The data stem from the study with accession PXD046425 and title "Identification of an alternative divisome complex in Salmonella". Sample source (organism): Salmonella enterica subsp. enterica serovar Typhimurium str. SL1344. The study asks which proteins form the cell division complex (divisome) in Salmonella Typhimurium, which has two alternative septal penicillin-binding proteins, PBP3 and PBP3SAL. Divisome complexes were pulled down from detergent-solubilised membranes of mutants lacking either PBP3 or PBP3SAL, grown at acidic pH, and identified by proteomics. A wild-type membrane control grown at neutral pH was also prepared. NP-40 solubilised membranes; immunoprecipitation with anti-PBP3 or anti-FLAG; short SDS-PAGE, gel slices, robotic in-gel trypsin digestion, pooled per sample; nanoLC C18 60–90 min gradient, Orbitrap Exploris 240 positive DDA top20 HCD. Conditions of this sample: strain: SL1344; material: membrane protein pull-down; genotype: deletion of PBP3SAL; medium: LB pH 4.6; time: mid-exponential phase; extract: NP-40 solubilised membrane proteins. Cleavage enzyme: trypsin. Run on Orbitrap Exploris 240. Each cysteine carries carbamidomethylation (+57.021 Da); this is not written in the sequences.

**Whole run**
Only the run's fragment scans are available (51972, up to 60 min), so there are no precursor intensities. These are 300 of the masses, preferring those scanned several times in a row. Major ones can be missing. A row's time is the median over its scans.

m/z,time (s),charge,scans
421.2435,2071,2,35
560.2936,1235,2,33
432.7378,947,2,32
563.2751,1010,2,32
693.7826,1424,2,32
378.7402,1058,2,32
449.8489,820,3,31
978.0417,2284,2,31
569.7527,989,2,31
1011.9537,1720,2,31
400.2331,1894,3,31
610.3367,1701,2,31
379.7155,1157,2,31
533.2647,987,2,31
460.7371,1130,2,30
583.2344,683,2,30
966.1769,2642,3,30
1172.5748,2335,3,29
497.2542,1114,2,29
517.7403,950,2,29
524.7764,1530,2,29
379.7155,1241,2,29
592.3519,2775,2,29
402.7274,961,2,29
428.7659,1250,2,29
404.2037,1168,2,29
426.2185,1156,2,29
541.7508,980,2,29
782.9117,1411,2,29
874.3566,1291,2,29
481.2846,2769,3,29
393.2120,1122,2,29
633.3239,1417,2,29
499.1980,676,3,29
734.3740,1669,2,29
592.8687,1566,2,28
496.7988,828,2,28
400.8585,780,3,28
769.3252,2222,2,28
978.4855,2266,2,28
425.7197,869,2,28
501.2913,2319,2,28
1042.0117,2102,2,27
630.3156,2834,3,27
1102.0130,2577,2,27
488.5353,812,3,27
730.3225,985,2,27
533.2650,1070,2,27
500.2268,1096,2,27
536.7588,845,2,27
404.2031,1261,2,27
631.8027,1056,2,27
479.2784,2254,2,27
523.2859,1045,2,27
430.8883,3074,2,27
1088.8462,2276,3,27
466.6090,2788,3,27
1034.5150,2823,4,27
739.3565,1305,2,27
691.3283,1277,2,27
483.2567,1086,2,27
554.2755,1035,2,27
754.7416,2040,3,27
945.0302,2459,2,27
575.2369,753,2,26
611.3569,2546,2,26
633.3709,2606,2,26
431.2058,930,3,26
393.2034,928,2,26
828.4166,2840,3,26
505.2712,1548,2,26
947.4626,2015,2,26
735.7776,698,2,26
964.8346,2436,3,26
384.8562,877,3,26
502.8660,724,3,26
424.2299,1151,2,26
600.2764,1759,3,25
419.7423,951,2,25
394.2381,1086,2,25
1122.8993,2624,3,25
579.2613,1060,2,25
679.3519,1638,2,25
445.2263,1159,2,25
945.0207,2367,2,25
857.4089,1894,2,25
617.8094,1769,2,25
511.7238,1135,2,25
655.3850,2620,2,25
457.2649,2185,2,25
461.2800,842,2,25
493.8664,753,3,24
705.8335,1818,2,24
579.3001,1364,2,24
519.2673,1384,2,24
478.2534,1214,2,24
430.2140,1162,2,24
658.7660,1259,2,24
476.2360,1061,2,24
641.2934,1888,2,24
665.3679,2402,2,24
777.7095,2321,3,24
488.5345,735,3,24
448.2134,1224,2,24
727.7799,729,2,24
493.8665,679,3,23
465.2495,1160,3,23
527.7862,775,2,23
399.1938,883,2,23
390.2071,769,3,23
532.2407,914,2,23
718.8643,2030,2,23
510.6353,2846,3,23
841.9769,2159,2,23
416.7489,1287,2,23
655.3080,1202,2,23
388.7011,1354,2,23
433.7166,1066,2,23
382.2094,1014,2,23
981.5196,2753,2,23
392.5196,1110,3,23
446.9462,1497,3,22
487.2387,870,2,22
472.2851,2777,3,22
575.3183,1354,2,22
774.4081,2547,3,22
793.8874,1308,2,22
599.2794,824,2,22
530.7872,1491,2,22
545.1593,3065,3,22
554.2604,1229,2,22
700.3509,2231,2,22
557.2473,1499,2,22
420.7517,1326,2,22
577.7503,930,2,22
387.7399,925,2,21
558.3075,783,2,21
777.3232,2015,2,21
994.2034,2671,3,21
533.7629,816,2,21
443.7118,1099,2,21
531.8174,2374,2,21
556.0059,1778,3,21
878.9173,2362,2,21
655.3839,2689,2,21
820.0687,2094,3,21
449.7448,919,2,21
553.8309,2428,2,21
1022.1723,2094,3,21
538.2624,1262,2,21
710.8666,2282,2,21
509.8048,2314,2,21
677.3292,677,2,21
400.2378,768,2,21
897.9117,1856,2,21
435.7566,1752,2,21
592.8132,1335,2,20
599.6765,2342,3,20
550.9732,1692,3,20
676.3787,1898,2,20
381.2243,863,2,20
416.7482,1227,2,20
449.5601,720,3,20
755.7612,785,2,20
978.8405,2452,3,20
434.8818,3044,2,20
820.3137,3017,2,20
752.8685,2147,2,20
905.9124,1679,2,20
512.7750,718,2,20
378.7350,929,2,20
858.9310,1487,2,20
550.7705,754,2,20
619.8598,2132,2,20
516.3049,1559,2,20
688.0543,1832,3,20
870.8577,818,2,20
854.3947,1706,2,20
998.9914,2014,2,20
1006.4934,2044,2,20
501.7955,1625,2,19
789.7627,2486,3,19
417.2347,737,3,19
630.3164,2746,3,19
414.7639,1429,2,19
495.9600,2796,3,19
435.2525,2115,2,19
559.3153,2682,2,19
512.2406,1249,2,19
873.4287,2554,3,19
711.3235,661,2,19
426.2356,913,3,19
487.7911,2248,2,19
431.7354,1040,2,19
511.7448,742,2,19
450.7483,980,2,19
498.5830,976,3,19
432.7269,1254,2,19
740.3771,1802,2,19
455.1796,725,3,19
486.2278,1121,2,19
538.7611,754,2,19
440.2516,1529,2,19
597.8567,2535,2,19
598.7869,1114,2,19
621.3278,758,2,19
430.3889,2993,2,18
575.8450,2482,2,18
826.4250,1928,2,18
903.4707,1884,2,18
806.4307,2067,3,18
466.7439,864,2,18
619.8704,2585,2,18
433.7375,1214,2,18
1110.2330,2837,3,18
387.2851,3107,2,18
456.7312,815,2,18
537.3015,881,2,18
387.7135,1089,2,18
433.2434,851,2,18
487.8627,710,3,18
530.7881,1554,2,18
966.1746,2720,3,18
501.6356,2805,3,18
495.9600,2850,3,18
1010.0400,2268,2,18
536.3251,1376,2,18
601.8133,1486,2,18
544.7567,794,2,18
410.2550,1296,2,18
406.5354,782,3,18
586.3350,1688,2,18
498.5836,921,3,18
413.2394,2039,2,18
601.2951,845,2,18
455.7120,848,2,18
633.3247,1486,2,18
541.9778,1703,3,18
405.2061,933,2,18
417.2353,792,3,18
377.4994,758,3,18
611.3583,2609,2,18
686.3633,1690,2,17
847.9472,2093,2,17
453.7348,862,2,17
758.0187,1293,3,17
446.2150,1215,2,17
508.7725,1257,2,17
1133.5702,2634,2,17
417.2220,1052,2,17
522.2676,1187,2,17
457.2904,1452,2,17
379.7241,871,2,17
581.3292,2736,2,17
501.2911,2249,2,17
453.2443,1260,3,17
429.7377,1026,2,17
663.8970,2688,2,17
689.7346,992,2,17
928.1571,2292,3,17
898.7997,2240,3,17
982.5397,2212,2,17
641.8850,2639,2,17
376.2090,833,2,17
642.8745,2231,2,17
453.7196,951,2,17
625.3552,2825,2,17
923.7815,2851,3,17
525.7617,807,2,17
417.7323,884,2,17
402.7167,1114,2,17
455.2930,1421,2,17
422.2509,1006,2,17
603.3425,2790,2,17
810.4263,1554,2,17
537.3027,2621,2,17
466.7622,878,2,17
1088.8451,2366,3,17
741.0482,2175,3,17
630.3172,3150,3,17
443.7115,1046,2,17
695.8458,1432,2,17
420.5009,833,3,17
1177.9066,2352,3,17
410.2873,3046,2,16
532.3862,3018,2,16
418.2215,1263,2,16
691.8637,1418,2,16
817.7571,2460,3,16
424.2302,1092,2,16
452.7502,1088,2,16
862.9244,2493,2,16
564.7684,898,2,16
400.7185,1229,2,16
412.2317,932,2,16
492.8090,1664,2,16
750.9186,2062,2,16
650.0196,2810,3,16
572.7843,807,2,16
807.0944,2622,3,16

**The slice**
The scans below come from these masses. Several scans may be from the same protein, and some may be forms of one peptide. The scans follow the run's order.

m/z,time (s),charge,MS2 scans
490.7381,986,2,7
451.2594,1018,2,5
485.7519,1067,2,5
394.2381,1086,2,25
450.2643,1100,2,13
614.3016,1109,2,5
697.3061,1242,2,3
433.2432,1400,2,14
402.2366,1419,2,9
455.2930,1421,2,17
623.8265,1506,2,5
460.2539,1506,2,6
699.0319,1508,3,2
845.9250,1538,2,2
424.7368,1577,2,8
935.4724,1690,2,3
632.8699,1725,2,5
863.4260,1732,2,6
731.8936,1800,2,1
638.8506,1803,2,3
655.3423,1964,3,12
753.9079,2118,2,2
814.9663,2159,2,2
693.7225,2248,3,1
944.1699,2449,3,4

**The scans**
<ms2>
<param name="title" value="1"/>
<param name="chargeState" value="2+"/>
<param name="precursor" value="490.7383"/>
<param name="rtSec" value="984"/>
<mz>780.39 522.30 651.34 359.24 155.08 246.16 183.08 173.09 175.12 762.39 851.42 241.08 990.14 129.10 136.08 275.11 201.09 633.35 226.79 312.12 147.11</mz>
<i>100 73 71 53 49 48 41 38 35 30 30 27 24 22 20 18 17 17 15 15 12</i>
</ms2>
Ranking: {"EAEEYIAR": "99%"}
Source protein: Inducible lysine decarboxylase (cadA, P0A1Z0)
Explained peaks:
ion	m/z
immonium Y	136.08
a2	173.09
y1	175.12
b2-H2O	183.08
b2	201.09
y2	246.16
b3-H2O	312.12
y3	359.24
y4	522.30
y5	651.34
y6-H2O	762.39
y6	780.39
y7	851.42

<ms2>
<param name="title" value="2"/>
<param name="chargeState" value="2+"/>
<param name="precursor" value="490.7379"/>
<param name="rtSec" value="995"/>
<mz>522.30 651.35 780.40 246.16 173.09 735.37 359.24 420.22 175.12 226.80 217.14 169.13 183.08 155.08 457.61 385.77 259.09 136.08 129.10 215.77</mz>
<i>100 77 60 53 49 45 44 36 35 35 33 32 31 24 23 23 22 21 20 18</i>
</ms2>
The same precursor as scan 1 and at about the same time. Recurring here: that scan's y1, y2, y3, y4 and y5.
Ranking: {"EAEEYIAR": "99%"}
Source protein: Inducible lysine decarboxylase (cadA, P0A1Z0)
Explained peaks:
ion	m/z
immonium Y	136.08
a2	173.09
y1	175.12
b2-H2O	183.08
y2	246.16
internal EE	259.09
y3	359.24
y4	522.30
y5	651.35

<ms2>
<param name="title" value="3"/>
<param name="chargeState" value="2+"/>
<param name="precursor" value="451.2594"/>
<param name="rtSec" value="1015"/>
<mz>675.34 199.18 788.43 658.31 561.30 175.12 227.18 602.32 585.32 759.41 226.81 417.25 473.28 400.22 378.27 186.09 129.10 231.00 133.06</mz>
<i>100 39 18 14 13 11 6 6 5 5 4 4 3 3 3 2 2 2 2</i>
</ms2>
Ranking: {"LINGSIER": "99%"}
Source protein: Inducible lysine decarboxylase (cadA, P0A1Z0)
Explained peaks:
ion	m/z
y1	175.12
a2	199.18
b2	227.18
y3-NH3	400.22
y3	417.25
y5	561.30
y6-NH3	658.31
y6	675.34
y7	788.43

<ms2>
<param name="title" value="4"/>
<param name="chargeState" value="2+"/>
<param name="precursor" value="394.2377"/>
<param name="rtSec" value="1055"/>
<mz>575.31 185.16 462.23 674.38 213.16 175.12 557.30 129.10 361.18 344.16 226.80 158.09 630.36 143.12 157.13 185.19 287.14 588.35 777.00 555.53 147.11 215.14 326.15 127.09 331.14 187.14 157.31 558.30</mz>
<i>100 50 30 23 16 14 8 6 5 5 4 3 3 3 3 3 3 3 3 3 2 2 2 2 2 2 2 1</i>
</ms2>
Ranking: {"LVLTGER": "99%"}
Source protein: Cell division protein FtsQ (ftsQ, Q7CR81)
Explained peaks:
ion	m/z
y1-NH3	158.09
y1	175.12
a2	185.16
internal LT-CO	187.14
b2	213.16
internal LT	215.14
y2-NH3	287.14
y3-NH3	344.16
y3	361.18
y4	462.23
y5-H2O	557.30
y5	575.31
y6	674.38

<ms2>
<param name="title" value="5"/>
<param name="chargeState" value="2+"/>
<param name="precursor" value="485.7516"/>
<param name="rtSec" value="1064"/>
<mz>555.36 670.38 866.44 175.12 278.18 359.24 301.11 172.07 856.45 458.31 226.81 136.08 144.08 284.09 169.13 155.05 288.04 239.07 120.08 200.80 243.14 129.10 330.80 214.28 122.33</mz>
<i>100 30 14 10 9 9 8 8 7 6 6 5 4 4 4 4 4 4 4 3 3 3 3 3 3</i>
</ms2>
Ranking: {"NGEDPVAIR": "99%"}
Source protein: Succinate dehydrogenase flavoprotein subunit (sdhA, Q8ZQU3)
Explained peaks:
ion	m/z
a2	144.08
b2-NH3	155.05
b2	172.07
y1	175.12
y5++	278.18
b3-NH3	284.09
b3	301.11
y3	359.24
y4	458.31
y5	555.36
y6	670.38
y8	856.45

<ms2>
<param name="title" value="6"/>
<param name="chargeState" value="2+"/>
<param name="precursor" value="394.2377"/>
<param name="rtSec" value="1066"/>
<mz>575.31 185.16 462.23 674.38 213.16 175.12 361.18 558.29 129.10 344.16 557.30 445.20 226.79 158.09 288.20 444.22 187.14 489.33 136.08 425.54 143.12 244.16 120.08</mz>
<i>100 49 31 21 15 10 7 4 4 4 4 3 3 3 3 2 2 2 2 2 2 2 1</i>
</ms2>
Same precursor as scan 4 and at about the same time. Shared peaks include scan 4's b2, y1, y3, y4, y5 and y6.
Ranking: {"LVLTGER": "99%"}
Source protein: Cell division protein FtsQ (ftsQ, Q7CR81)
Explained peaks:
ion	m/z
y1-NH3	158.09
y1	175.12
a2	185.16
b2	213.16
y3-NH3	344.16
y3	361.18
y4-H2O	444.22
y4-NH3	445.20
y4	462.23
y5-H2O	557.30
y5	575.31
y6	674.38

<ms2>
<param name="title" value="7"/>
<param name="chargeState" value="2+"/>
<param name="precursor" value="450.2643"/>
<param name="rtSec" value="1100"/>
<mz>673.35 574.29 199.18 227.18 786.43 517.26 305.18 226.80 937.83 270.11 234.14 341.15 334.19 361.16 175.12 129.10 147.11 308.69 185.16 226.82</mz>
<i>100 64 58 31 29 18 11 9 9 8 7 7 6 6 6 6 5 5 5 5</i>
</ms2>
Ranking: {"ILVGPDASK": "99%"}
Source protein: Cell division protein DedD (dedD, A0A3U8G699)
Explained peaks:
ion	m/z
y1-H2O	129.10
y1	147.11
a2	199.18
b2	227.18
y2	234.14
internal GPD	270.11
y3	305.18
internal GPDA	341.15
y5	517.26
y6	574.29
y7	673.35
y8	786.43

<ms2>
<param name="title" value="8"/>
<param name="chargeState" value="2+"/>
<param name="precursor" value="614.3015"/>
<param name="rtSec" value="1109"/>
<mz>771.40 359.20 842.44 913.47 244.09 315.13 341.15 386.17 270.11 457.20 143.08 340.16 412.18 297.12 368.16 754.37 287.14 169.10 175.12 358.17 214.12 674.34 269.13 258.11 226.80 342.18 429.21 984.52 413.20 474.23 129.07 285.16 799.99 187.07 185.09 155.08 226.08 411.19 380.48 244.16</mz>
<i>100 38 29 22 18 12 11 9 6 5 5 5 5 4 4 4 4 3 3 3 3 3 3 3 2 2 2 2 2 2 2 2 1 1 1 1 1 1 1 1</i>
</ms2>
Ranking: {"AGDAAAPSLDPSR": "99%"}
Source protein: Cell division protein DedD (dedD, A0A3U8G699)
Explained peaks:
ion	m/z
b2	129.07
internal AA	143.08
internal AP	169.10
y1	175.12
internal PS	185.09
internal DA	187.07
internal AAA	214.12
b3-H2O	226.08
b3	244.09
internal DAA	258.11
a4	287.14
b4-H2O	297.12
b4	315.13
y3-NH3	342.18
a5	358.17
y3	359.20
b5-H2O	368.16
b5	386.17
internal PSLD	413.20
a6	429.21
b6	457.20
y4	474.23
y6	674.34
b9	754.37
y7	771.40
y8	842.44
y9	913.47
y10	984.52

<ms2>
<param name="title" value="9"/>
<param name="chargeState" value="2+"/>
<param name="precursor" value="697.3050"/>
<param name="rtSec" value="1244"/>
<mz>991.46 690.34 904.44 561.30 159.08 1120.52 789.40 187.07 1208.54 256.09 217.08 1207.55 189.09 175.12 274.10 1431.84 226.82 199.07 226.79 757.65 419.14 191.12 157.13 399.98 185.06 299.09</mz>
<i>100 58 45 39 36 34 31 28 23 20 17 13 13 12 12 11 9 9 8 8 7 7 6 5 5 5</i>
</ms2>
Ranking: {"DASESDVEGSLER": "99%"}
Source protein: Succinate dehydrogenase flavoprotein subunit (sdhA, Q8ZQU3)
Explained peaks:
ion	m/z
a2	159.08
y1	175.12
b2	187.07
internal SE-CO	189.09
internal SE-H2O	199.07
internal SE	217.08
b3-H2O	256.09
b3	274.10
internal SESD	419.14
y5	561.30
y6	690.34
y7	789.40
y8	904.44
y9	991.46
y10	1120.52
y11	1207.55

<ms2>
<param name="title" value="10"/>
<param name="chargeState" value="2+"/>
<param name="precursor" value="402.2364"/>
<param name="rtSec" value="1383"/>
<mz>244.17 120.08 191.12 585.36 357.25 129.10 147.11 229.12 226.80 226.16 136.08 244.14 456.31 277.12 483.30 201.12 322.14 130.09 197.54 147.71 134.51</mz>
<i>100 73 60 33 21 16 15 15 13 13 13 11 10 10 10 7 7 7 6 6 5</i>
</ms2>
Ranking: {"AFEVLPK": "99%"}
Source protein: Inducible lysine decarboxylase (cadA, P0A1Z0)
Explained peaks:
ion	m/z
immonium F	120.08
y1-H2O	129.10
y1-NH3	130.09
y1	147.11
a2	191.12
internal EV-CO	201.12
y2-H2O	226.16
internal EV	229.12
y2	244.17
internal FE	277.12
y3	357.25
y5	585.36

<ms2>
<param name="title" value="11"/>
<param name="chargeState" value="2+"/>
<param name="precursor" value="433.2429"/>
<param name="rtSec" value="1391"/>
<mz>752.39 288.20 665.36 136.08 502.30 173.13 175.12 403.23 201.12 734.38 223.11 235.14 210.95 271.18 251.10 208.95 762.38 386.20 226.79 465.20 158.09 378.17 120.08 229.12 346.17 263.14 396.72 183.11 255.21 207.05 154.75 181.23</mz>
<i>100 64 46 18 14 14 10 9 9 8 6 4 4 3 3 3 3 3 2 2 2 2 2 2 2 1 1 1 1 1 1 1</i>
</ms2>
Ranking: {"ISYVDLR": "99%"}
Source protein: Cell division protein FtsQ (ftsQ, Q7CR81)
Explained peaks:
ion	m/z
immonium Y	136.08
y1-NH3	158.09
a2	173.13
y1	175.12
b2-H2O	183.11
b2	201.12
internal SY-CO	223.11
internal DL	229.12
internal YV-CO	235.14
internal SY	251.10
internal YV	263.14
y2-NH3	271.18
y2	288.20
b3-H2O	346.17
internal YVD	378.17
y3-NH3	386.20
y3	403.23
y4	502.30
y5	665.36
y6-H2O	734.38
y6	752.39

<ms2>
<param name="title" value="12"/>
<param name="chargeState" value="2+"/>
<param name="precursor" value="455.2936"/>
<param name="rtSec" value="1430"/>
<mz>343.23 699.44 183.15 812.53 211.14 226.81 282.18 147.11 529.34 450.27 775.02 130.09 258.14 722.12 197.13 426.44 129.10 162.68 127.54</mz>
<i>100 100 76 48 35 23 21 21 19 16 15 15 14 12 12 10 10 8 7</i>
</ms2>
Ranking: unassigned

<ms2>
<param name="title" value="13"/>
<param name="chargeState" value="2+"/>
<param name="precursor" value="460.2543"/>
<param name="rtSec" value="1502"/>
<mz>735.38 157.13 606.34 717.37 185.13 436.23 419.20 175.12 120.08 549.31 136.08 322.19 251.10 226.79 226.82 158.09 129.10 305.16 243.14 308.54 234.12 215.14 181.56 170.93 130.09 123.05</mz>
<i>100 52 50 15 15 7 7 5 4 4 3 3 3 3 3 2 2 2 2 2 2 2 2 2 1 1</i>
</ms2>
Ranking: {"ALEGLNFR": "99%"}
Source protein: Inducible lysine decarboxylase (cadA, P0A1Z0)
Explained peaks:
ion	m/z
immonium F	120.08
a2	157.13
y1-NH3	158.09
y1	175.12
b2	185.13
internal LE-CO	215.14
internal LE	243.14
y2-NH3	305.16
y2	322.19
y3-NH3	419.20
y3	436.23
y4	549.31
y5	606.34
y6-H2O	717.37
y6	735.38

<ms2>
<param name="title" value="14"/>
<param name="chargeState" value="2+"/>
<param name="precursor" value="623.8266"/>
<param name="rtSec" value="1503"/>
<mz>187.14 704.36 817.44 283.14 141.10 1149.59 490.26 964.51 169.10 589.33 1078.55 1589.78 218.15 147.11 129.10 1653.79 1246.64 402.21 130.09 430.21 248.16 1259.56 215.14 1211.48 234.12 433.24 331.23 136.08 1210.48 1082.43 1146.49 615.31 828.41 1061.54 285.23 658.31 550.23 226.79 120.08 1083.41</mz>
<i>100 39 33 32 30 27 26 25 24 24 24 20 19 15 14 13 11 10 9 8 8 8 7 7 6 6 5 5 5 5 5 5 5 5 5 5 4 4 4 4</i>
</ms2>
Ranking: unidentified

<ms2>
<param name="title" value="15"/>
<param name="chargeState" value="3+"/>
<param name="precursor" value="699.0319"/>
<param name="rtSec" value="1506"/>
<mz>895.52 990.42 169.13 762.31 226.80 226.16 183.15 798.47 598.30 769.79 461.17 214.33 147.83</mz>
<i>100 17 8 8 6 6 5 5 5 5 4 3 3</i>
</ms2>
Ranking: {"M[+15.9949]ASNNVELDPIPVETPKPK": "60%", "something else": "40%"}
Source protein: Cell division protein DedD (dedD, A0A3U8G699), if the peptide is right
Explained peaks:
ion	m/z
y2-H2O	226.16
b7	762.31
y7	798.47
y8	895.52
b9	990.42

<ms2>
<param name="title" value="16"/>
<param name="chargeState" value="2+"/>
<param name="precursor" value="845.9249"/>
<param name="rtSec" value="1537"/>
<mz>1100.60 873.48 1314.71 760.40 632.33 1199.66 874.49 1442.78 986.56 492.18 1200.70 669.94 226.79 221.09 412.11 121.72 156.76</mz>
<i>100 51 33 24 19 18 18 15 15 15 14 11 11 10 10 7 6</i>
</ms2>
Ranking: {"M[+15.9949]TQDVNIIQSQIER": "99%"}
Source protein: Cell division protein FtsQ (ftsQ, Q7CR81)
Explained peaks:
ion	m/z
a2	221.09
b4	492.18
y5	632.33
y6	760.40
y7	873.48
y8	986.56
y9	1100.60
y10	1199.66
y11	1314.71
y12	1442.78

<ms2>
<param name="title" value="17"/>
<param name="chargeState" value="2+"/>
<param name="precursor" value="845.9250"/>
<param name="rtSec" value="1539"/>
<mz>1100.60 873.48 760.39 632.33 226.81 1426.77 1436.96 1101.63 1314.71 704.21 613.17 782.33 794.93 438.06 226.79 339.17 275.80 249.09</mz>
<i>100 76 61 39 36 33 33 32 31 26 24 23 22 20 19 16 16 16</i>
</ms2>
The same precursor as scan 16 and at about the same time. The peaks in common include that scan's y5, y6, y7, y9 and y11.
Ranking: {"M[+15.9949]TQDVNIIQSQIER": "90%"}
Source protein: Cell division protein FtsQ (ftsQ, Q7CR81)
Explained peaks:
ion	m/z
b2	249.09
y5	632.33
y6	760.39
y7	873.48
y9	1100.60
y11	1314.71

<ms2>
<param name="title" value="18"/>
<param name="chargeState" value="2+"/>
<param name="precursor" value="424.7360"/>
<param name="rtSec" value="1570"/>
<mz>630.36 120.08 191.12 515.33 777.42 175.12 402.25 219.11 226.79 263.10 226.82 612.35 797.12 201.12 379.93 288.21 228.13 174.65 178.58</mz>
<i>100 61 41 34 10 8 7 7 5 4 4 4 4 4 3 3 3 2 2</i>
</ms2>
Ranking: {"AFDLNLR": "99%"}
Source protein: Inducible lysine decarboxylase (cadA, P0A1Z0)
Explained peaks:
ion	m/z
immonium F	120.08
y1	175.12
a2	191.12
b2	219.11
internal LN	228.13
internal FD	263.10
y2	288.21
y3	402.25
y4	515.33
y5-H2O	612.35
y5	630.36
y6	777.42

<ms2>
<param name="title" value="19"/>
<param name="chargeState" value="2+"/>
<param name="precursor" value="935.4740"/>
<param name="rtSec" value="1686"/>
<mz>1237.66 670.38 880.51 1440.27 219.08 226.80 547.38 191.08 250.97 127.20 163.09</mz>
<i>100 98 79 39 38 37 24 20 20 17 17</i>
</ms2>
Ranking: {"M[+15.9949]ASNNVELDPIPVETPK": "85%", "something else": "15%"}
Source protein: Cell division protein DedD (dedD, A0A3U8G699)
Explained peaks:
ion	m/z
a2	191.08
b2	219.08
y6	670.38
y8	880.51
y11	1237.66

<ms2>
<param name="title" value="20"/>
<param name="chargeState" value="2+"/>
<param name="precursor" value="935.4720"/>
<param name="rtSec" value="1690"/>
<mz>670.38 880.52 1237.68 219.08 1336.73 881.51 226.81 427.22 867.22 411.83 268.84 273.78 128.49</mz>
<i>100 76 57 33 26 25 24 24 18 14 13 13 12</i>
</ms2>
The same precursor as scan 19 and at about the same time. Recurring here: that scan's b2, y6, y8 and y11.
Ranking: {"M[+15.9949]ASNNVELDPIPVETPK": "90%"}
Source protein: Cell division protein DedD (dedD, A0A3U8G699)
Explained peaks:
ion	m/z
b2	219.08
internal PVET	427.22
y6	670.38
y8	880.52
y11	1237.68
y12	1336.73

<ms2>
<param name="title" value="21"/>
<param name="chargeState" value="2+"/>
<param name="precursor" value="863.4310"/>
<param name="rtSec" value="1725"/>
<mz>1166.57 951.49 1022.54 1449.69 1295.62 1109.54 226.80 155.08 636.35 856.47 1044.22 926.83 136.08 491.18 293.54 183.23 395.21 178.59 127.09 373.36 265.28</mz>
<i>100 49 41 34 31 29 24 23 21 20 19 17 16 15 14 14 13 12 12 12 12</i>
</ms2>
Ranking: {"LYGPEGSASEVLQGYR": "99%"}
Source protein: Cell division protein FtsQ (ftsQ, Q7CR81)
Explained peaks:
ion	m/z
internal GP-CO	127.09
immonium Y	136.08
internal GP	155.08
y3	395.21
y5	636.35
y8	951.49
y9	1022.54
y10	1109.54
y11	1166.57
y12	1295.62
y14	1449.69

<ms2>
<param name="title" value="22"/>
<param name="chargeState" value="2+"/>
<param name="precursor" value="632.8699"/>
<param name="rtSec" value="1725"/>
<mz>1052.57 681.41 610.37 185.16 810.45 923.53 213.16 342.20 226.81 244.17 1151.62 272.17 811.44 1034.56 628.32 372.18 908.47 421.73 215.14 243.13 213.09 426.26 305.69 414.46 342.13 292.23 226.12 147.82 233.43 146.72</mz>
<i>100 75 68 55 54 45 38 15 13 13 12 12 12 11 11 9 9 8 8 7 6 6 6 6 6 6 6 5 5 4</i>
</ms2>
Ranking: {"IVELEAPQLPR": "99%"}
Source protein: D-methionine-binding lipoprotein MetQ (metQ, Q8ZRN1)
Explained peaks:
ion	m/z
a2	185.16
b2	213.16
internal EL-CO	215.14
internal PQ	226.12
internal EL	243.13
y2	272.17
y5++	305.69
b3	342.20
internal ELE	372.18
y5	610.37
y6	681.41
y7	810.45
y8	923.53
y9-H2O	1034.56
y9	1052.57
y10	1151.62

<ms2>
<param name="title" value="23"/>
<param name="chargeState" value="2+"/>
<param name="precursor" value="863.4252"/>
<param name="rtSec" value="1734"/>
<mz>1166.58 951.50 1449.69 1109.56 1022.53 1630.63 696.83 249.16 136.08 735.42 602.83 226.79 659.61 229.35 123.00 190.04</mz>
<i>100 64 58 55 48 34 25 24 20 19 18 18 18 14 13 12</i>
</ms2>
The same precursor as scan 21 and at about the same time. Recurring here: scan 21's y8, y9, y10, y11 and y14.
Ranking: {"LYGPEGSASEVLQGYR": "90%"}
Source protein: Cell division protein FtsQ (ftsQ, Q7CR81)
Explained peaks:
ion	m/z
immonium Y	136.08
a2	249.16
y13++	696.83
y6	735.42
y8	951.50
y9	1022.53
y10	1109.56
y11	1166.58
y14	1449.69

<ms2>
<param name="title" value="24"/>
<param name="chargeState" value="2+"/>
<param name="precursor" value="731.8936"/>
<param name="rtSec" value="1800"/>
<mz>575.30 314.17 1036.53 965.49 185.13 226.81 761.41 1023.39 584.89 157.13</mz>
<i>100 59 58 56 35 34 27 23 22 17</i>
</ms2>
Ranking: {"IAELAGFSVPETTK": "90%"}
Source protein: Aldehyde-alcohol dehydrogenase (G1W59_15500, A0A718YAM1)
Explained peaks:
ion	m/z
a2	157.13
b2	185.13
b3	314.17
y5	575.30
y7	761.41
y9	965.49
y10	1036.53

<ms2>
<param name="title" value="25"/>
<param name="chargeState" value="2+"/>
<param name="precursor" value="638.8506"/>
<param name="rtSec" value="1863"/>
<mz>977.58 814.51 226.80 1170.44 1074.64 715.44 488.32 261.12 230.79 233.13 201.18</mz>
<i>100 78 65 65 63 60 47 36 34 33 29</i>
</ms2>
Ranking: {"DSPYVNLIVTR": "98%"}
Source protein: D-methionine-binding lipoprotein MetQ (metQ, Q8ZRN1)
Explained peaks:
ion	m/z
internal PY-CO	233.13
internal PY	261.12
y4	488.32
y6	715.44
y7	814.51
y8	977.58
y9	1074.64

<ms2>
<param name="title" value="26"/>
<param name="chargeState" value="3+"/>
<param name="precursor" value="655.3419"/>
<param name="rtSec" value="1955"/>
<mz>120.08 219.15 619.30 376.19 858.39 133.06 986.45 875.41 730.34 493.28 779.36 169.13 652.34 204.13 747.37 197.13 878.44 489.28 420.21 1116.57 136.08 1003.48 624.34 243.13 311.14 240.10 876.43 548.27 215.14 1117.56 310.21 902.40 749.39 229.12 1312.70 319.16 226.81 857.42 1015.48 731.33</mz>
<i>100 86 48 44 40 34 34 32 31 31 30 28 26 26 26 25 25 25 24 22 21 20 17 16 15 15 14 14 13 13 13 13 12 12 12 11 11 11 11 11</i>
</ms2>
Ranking: {"FVELYPVLQQQAQTDGK": "99%"}
Source protein: Cell division protein FtsQ (ftsQ, Q7CR81)
Explained peaks:
ion	m/z
immonium F	120.08
immonium Y	136.08
internal PV-CO	169.13
internal PV	197.13
y2	204.13
internal EL-CO	215.14
a2	219.15
internal VE	229.12
internal EL	243.13
internal PVL	310.21
y3	319.16
b3	376.19
y4	420.21
b4	489.28
y5	548.27
y6	619.30
a5	624.34
b5	652.34
y7-NH3	730.34
y7	747.37
b6	749.39
y8-H2O	857.42
y8-NH3	858.39
y8	875.41
y9-NH3	986.45
y9	1003.48
y10	1116.57
y12	1312.70

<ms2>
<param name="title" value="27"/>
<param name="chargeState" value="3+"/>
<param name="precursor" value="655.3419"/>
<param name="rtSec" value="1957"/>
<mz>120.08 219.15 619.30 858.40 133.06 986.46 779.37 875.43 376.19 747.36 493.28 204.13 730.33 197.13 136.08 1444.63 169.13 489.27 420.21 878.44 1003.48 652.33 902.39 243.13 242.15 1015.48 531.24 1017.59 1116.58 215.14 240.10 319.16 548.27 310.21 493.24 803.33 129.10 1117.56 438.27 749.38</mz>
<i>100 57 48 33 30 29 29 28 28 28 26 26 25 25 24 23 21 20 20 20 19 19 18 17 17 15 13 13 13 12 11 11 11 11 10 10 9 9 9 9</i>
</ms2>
The same precursor as scan 26 and at about the same time. Recurring here: that scan's y2, y3, y4, y5, y6, y7, y8 and y9.
Ranking: {"FVELYPVLQQQAQTDGK": "99%"}
Source protein: Cell division protein FtsQ (ftsQ, Q7CR81)
Explained peaks:
ion	m/z
immonium F	120.08
y1-H2O	129.10
immonium Y	136.08
internal PV-CO	169.13
internal PV	197.13
y2	204.13
internal EL-CO	215.14
a2	219.15
internal LQ	242.15
internal EL	243.13
internal PVL	310.21
y3	319.16
b3	376.19
y4	420.21
internal PVLQ	438.27
b4	489.27
y9-H2O++	493.24
y5-NH3	531.24
y5	548.27
y6	619.30
b5	652.33
y7-NH3	730.33
y7	747.36
b6	749.38
y8-NH3	858.40
y8	875.43
y9-NH3	986.46
y9	1003.48

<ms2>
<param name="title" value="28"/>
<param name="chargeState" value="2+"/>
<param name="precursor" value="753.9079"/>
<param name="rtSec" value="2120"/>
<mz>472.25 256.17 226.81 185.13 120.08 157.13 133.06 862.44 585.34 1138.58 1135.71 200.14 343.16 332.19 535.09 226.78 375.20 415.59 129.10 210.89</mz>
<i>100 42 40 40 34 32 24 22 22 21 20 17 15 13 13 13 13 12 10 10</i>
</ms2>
Ranking: {"AIALFENYLPGGNK": "90%"}
Source protein: Lipid A 1-diphosphate synthase (lpxT, A0A718IFM7)
Explained peaks:
ion	m/z
immonium F	120.08
y1-H2O	129.10
a2	157.13
b2	185.13
b3	256.17
internal ALF	332.19
y4	375.20
y5	472.25
y6	585.34
y8	862.44

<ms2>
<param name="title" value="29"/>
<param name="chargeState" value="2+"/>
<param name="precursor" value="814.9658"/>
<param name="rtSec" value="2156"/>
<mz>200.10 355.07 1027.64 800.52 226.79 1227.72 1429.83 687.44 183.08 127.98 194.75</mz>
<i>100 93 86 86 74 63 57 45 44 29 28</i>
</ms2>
Ranking: {"AQTTAENIINTLVIK": "90%"}
Source protein: Inner membrane lipoprotein DcrB (dcrB, A0A718S3V5)
Explained peaks:
ion	m/z
b2-NH3	183.08
b2	200.10
y6	687.44
y7	800.52
y9	1027.64
y11	1227.72
y13	1429.83

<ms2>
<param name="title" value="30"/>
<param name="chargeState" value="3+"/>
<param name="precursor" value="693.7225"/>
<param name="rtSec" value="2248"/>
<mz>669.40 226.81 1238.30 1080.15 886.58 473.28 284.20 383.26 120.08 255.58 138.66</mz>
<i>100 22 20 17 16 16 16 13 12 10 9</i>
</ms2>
Ranking: {"AVIVIVGDNTDEALPVLANR": "60%", "something else": "40%"}
Source protein: Inner membrane lipoprotein DcrB (dcrB, A0A718S3V5), if the peptide is right
Explained peaks:
ion	m/z
b3	284.20
b4	383.26
y4	473.28
y6	669.40

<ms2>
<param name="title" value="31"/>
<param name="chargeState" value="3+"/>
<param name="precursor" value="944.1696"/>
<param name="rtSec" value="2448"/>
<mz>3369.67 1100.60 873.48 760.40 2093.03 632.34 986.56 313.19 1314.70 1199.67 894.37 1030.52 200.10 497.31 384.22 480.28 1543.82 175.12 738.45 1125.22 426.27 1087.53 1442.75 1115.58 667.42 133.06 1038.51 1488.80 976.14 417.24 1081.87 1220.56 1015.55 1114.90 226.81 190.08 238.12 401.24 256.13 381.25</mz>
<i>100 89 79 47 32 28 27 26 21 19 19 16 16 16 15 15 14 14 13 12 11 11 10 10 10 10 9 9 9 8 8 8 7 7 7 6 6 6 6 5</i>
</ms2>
Compared with scan 17, the neutral mass is about 1139.65 Da heavier. Recurring here: scan 17's y5, y6, y7, y9 and y11.
Ranking: {"QAILALGAPGTFM[+15.9949]TQDVNIIQSQIER": "95%", "QAILALGAP[+15.9949]GTFMTQDVNIIQSQIER": "5%"}
The peaks do not settle the modification site.
Source protein: Cell division protein FtsQ (ftsQ, Q7CR81)
Explained peaks, taking the likeliest candidate:
ion	m/z
y1	175.12
b2	200.10
internal PGT-H2O	238.12
internal PGT	256.13
b3	313.19
y3	417.24
b4	426.27
b5-NH3	480.28
b5	497.31
y5	632.34
b7	667.42
b8	738.45
y6	760.40
y7	873.48
y8	986.56
y18-NH3++	1038.51
y9	1100.60
y10	1199.67
y11	1314.70
y12	1442.75
y13	1543.82
y18	2093.03

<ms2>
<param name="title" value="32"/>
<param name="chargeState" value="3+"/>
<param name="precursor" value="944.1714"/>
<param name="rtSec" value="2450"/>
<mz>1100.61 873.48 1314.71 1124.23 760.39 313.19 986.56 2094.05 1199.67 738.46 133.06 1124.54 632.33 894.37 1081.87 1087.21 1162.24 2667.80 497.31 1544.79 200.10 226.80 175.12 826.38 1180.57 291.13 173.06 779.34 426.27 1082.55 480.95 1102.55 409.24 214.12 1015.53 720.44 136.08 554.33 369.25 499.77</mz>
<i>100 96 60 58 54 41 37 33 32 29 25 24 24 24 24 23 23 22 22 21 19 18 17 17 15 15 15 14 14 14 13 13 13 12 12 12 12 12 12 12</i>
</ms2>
The same precursor as scan 31 and at about the same time. Recurring here: scan 31's y1, y5, y6, y7, y8, y9, y10 and y11.
Ranking: {"QAILALGAPGTFM[+15.9949]TQDVNIIQSQIER": "85%", "something else": "15%"}
Source protein: Cell division protein FtsQ (ftsQ, Q7CR81)
Explained peaks:
ion	m/z
y1	175.12
b2	200.10
internal VN	214.12
b3	313.19
internal AILA	369.25
b4-NH3	409.24
b4	426.27
b5	497.31
y5	632.33
b8-H2O	720.44
b8	738.46
y6	760.39
y7	873.48
y8	986.56
y19++	1082.55
y9	1100.61
y20-NH3++	1102.55
y10	1199.67
y11	1314.71

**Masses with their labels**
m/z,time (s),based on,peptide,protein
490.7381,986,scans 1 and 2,EAEEYIAR,cadA
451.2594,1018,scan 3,LINGSIER,cadA
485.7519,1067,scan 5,NGEDPVAIR,sdhA
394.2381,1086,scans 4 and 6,LVLTGER,ftsQ
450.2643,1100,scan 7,ILVGPDASK,dedD
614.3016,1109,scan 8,AGDAAAPSLDPSR,dedD
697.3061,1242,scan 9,DASESDVEGSLER,sdhA
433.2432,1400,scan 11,ISYVDLR,ftsQ
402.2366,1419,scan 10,AFEVLPK,cadA
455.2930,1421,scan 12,unassigned,-
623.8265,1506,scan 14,unassigned,-
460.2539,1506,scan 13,ALEGLNFR,cadA
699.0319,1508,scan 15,M[+15.9949]ASNNVELDPIPVETPKPK (uncertain),"dedD, if the peptide is right"
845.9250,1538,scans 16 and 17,M[+15.9949]TQDVNIIQSQIER,ftsQ
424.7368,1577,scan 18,AFDLNLR,cadA
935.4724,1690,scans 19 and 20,M[+15.9949]ASNNVELDPIPVETPK,dedD
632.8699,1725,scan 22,IVELEAPQLPR,metQ
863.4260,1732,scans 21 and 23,LYGPEGSASEVLQGYR,ftsQ
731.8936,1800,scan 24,IAELAGFSVPETTK,Aldehyde-alcohol dehydrogenase (A0A718YAM1)
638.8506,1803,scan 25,DSPYVNLIVTR,metQ
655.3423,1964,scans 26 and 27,FVELYPVLQQQAQTDGK,ftsQ
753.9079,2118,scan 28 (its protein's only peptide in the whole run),AIALFENYLPGGNK,lpxT (rests on one peptide)
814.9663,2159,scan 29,AQTTAENIINTLVIK,dcrB
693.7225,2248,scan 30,AVIVIVGDNTDEALPVLANR (uncertain),"dcrB, if the peptide is right"
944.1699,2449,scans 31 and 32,QAILALGAPGTFM[+15.9949]TQDVNIIQSQIER (site uncertain),ftsQ

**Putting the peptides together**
- Scans 1, 2, 3, 10, 13 and 18: 5 peptides of Inducible lysine decarboxylase (cadA, P0A1Z0). These scans cover residues 25-32, 199-206, 424-431, 559-565 and 609-615 of its 714 residues.
- Scans 4, 6, 11, 16, 17, 21, 23, 26, 27, 31 and 32: 6 peptides of Cell division protein FtsQ (ftsQ, Q7CR81). These scans cover residues 61-67, 77-102, 160-175, 223-239 and 241-247 of its 276 residues.
- Scans 5 and 9: 2 peptides of Succinate dehydrogenase flavoprotein subunit (sdhA, Q8ZQU3). These scans cover residues 431-443 and 452-460 of its 588 residues.
- Scans 7, 8, 19 and 20: 3 peptides of Cell division protein DedD (dedD, A0A3U8G699). These scans cover residues 77-106 and 190-198 of its 224 residues. Scan 15 may belong here too.
- Scans 22 and 25: 2 peptides of D-methionine-binding lipoprotein MetQ (metQ, Q8ZRN1). These scans cover residues 179-189 and 224-234 of its 271 residues.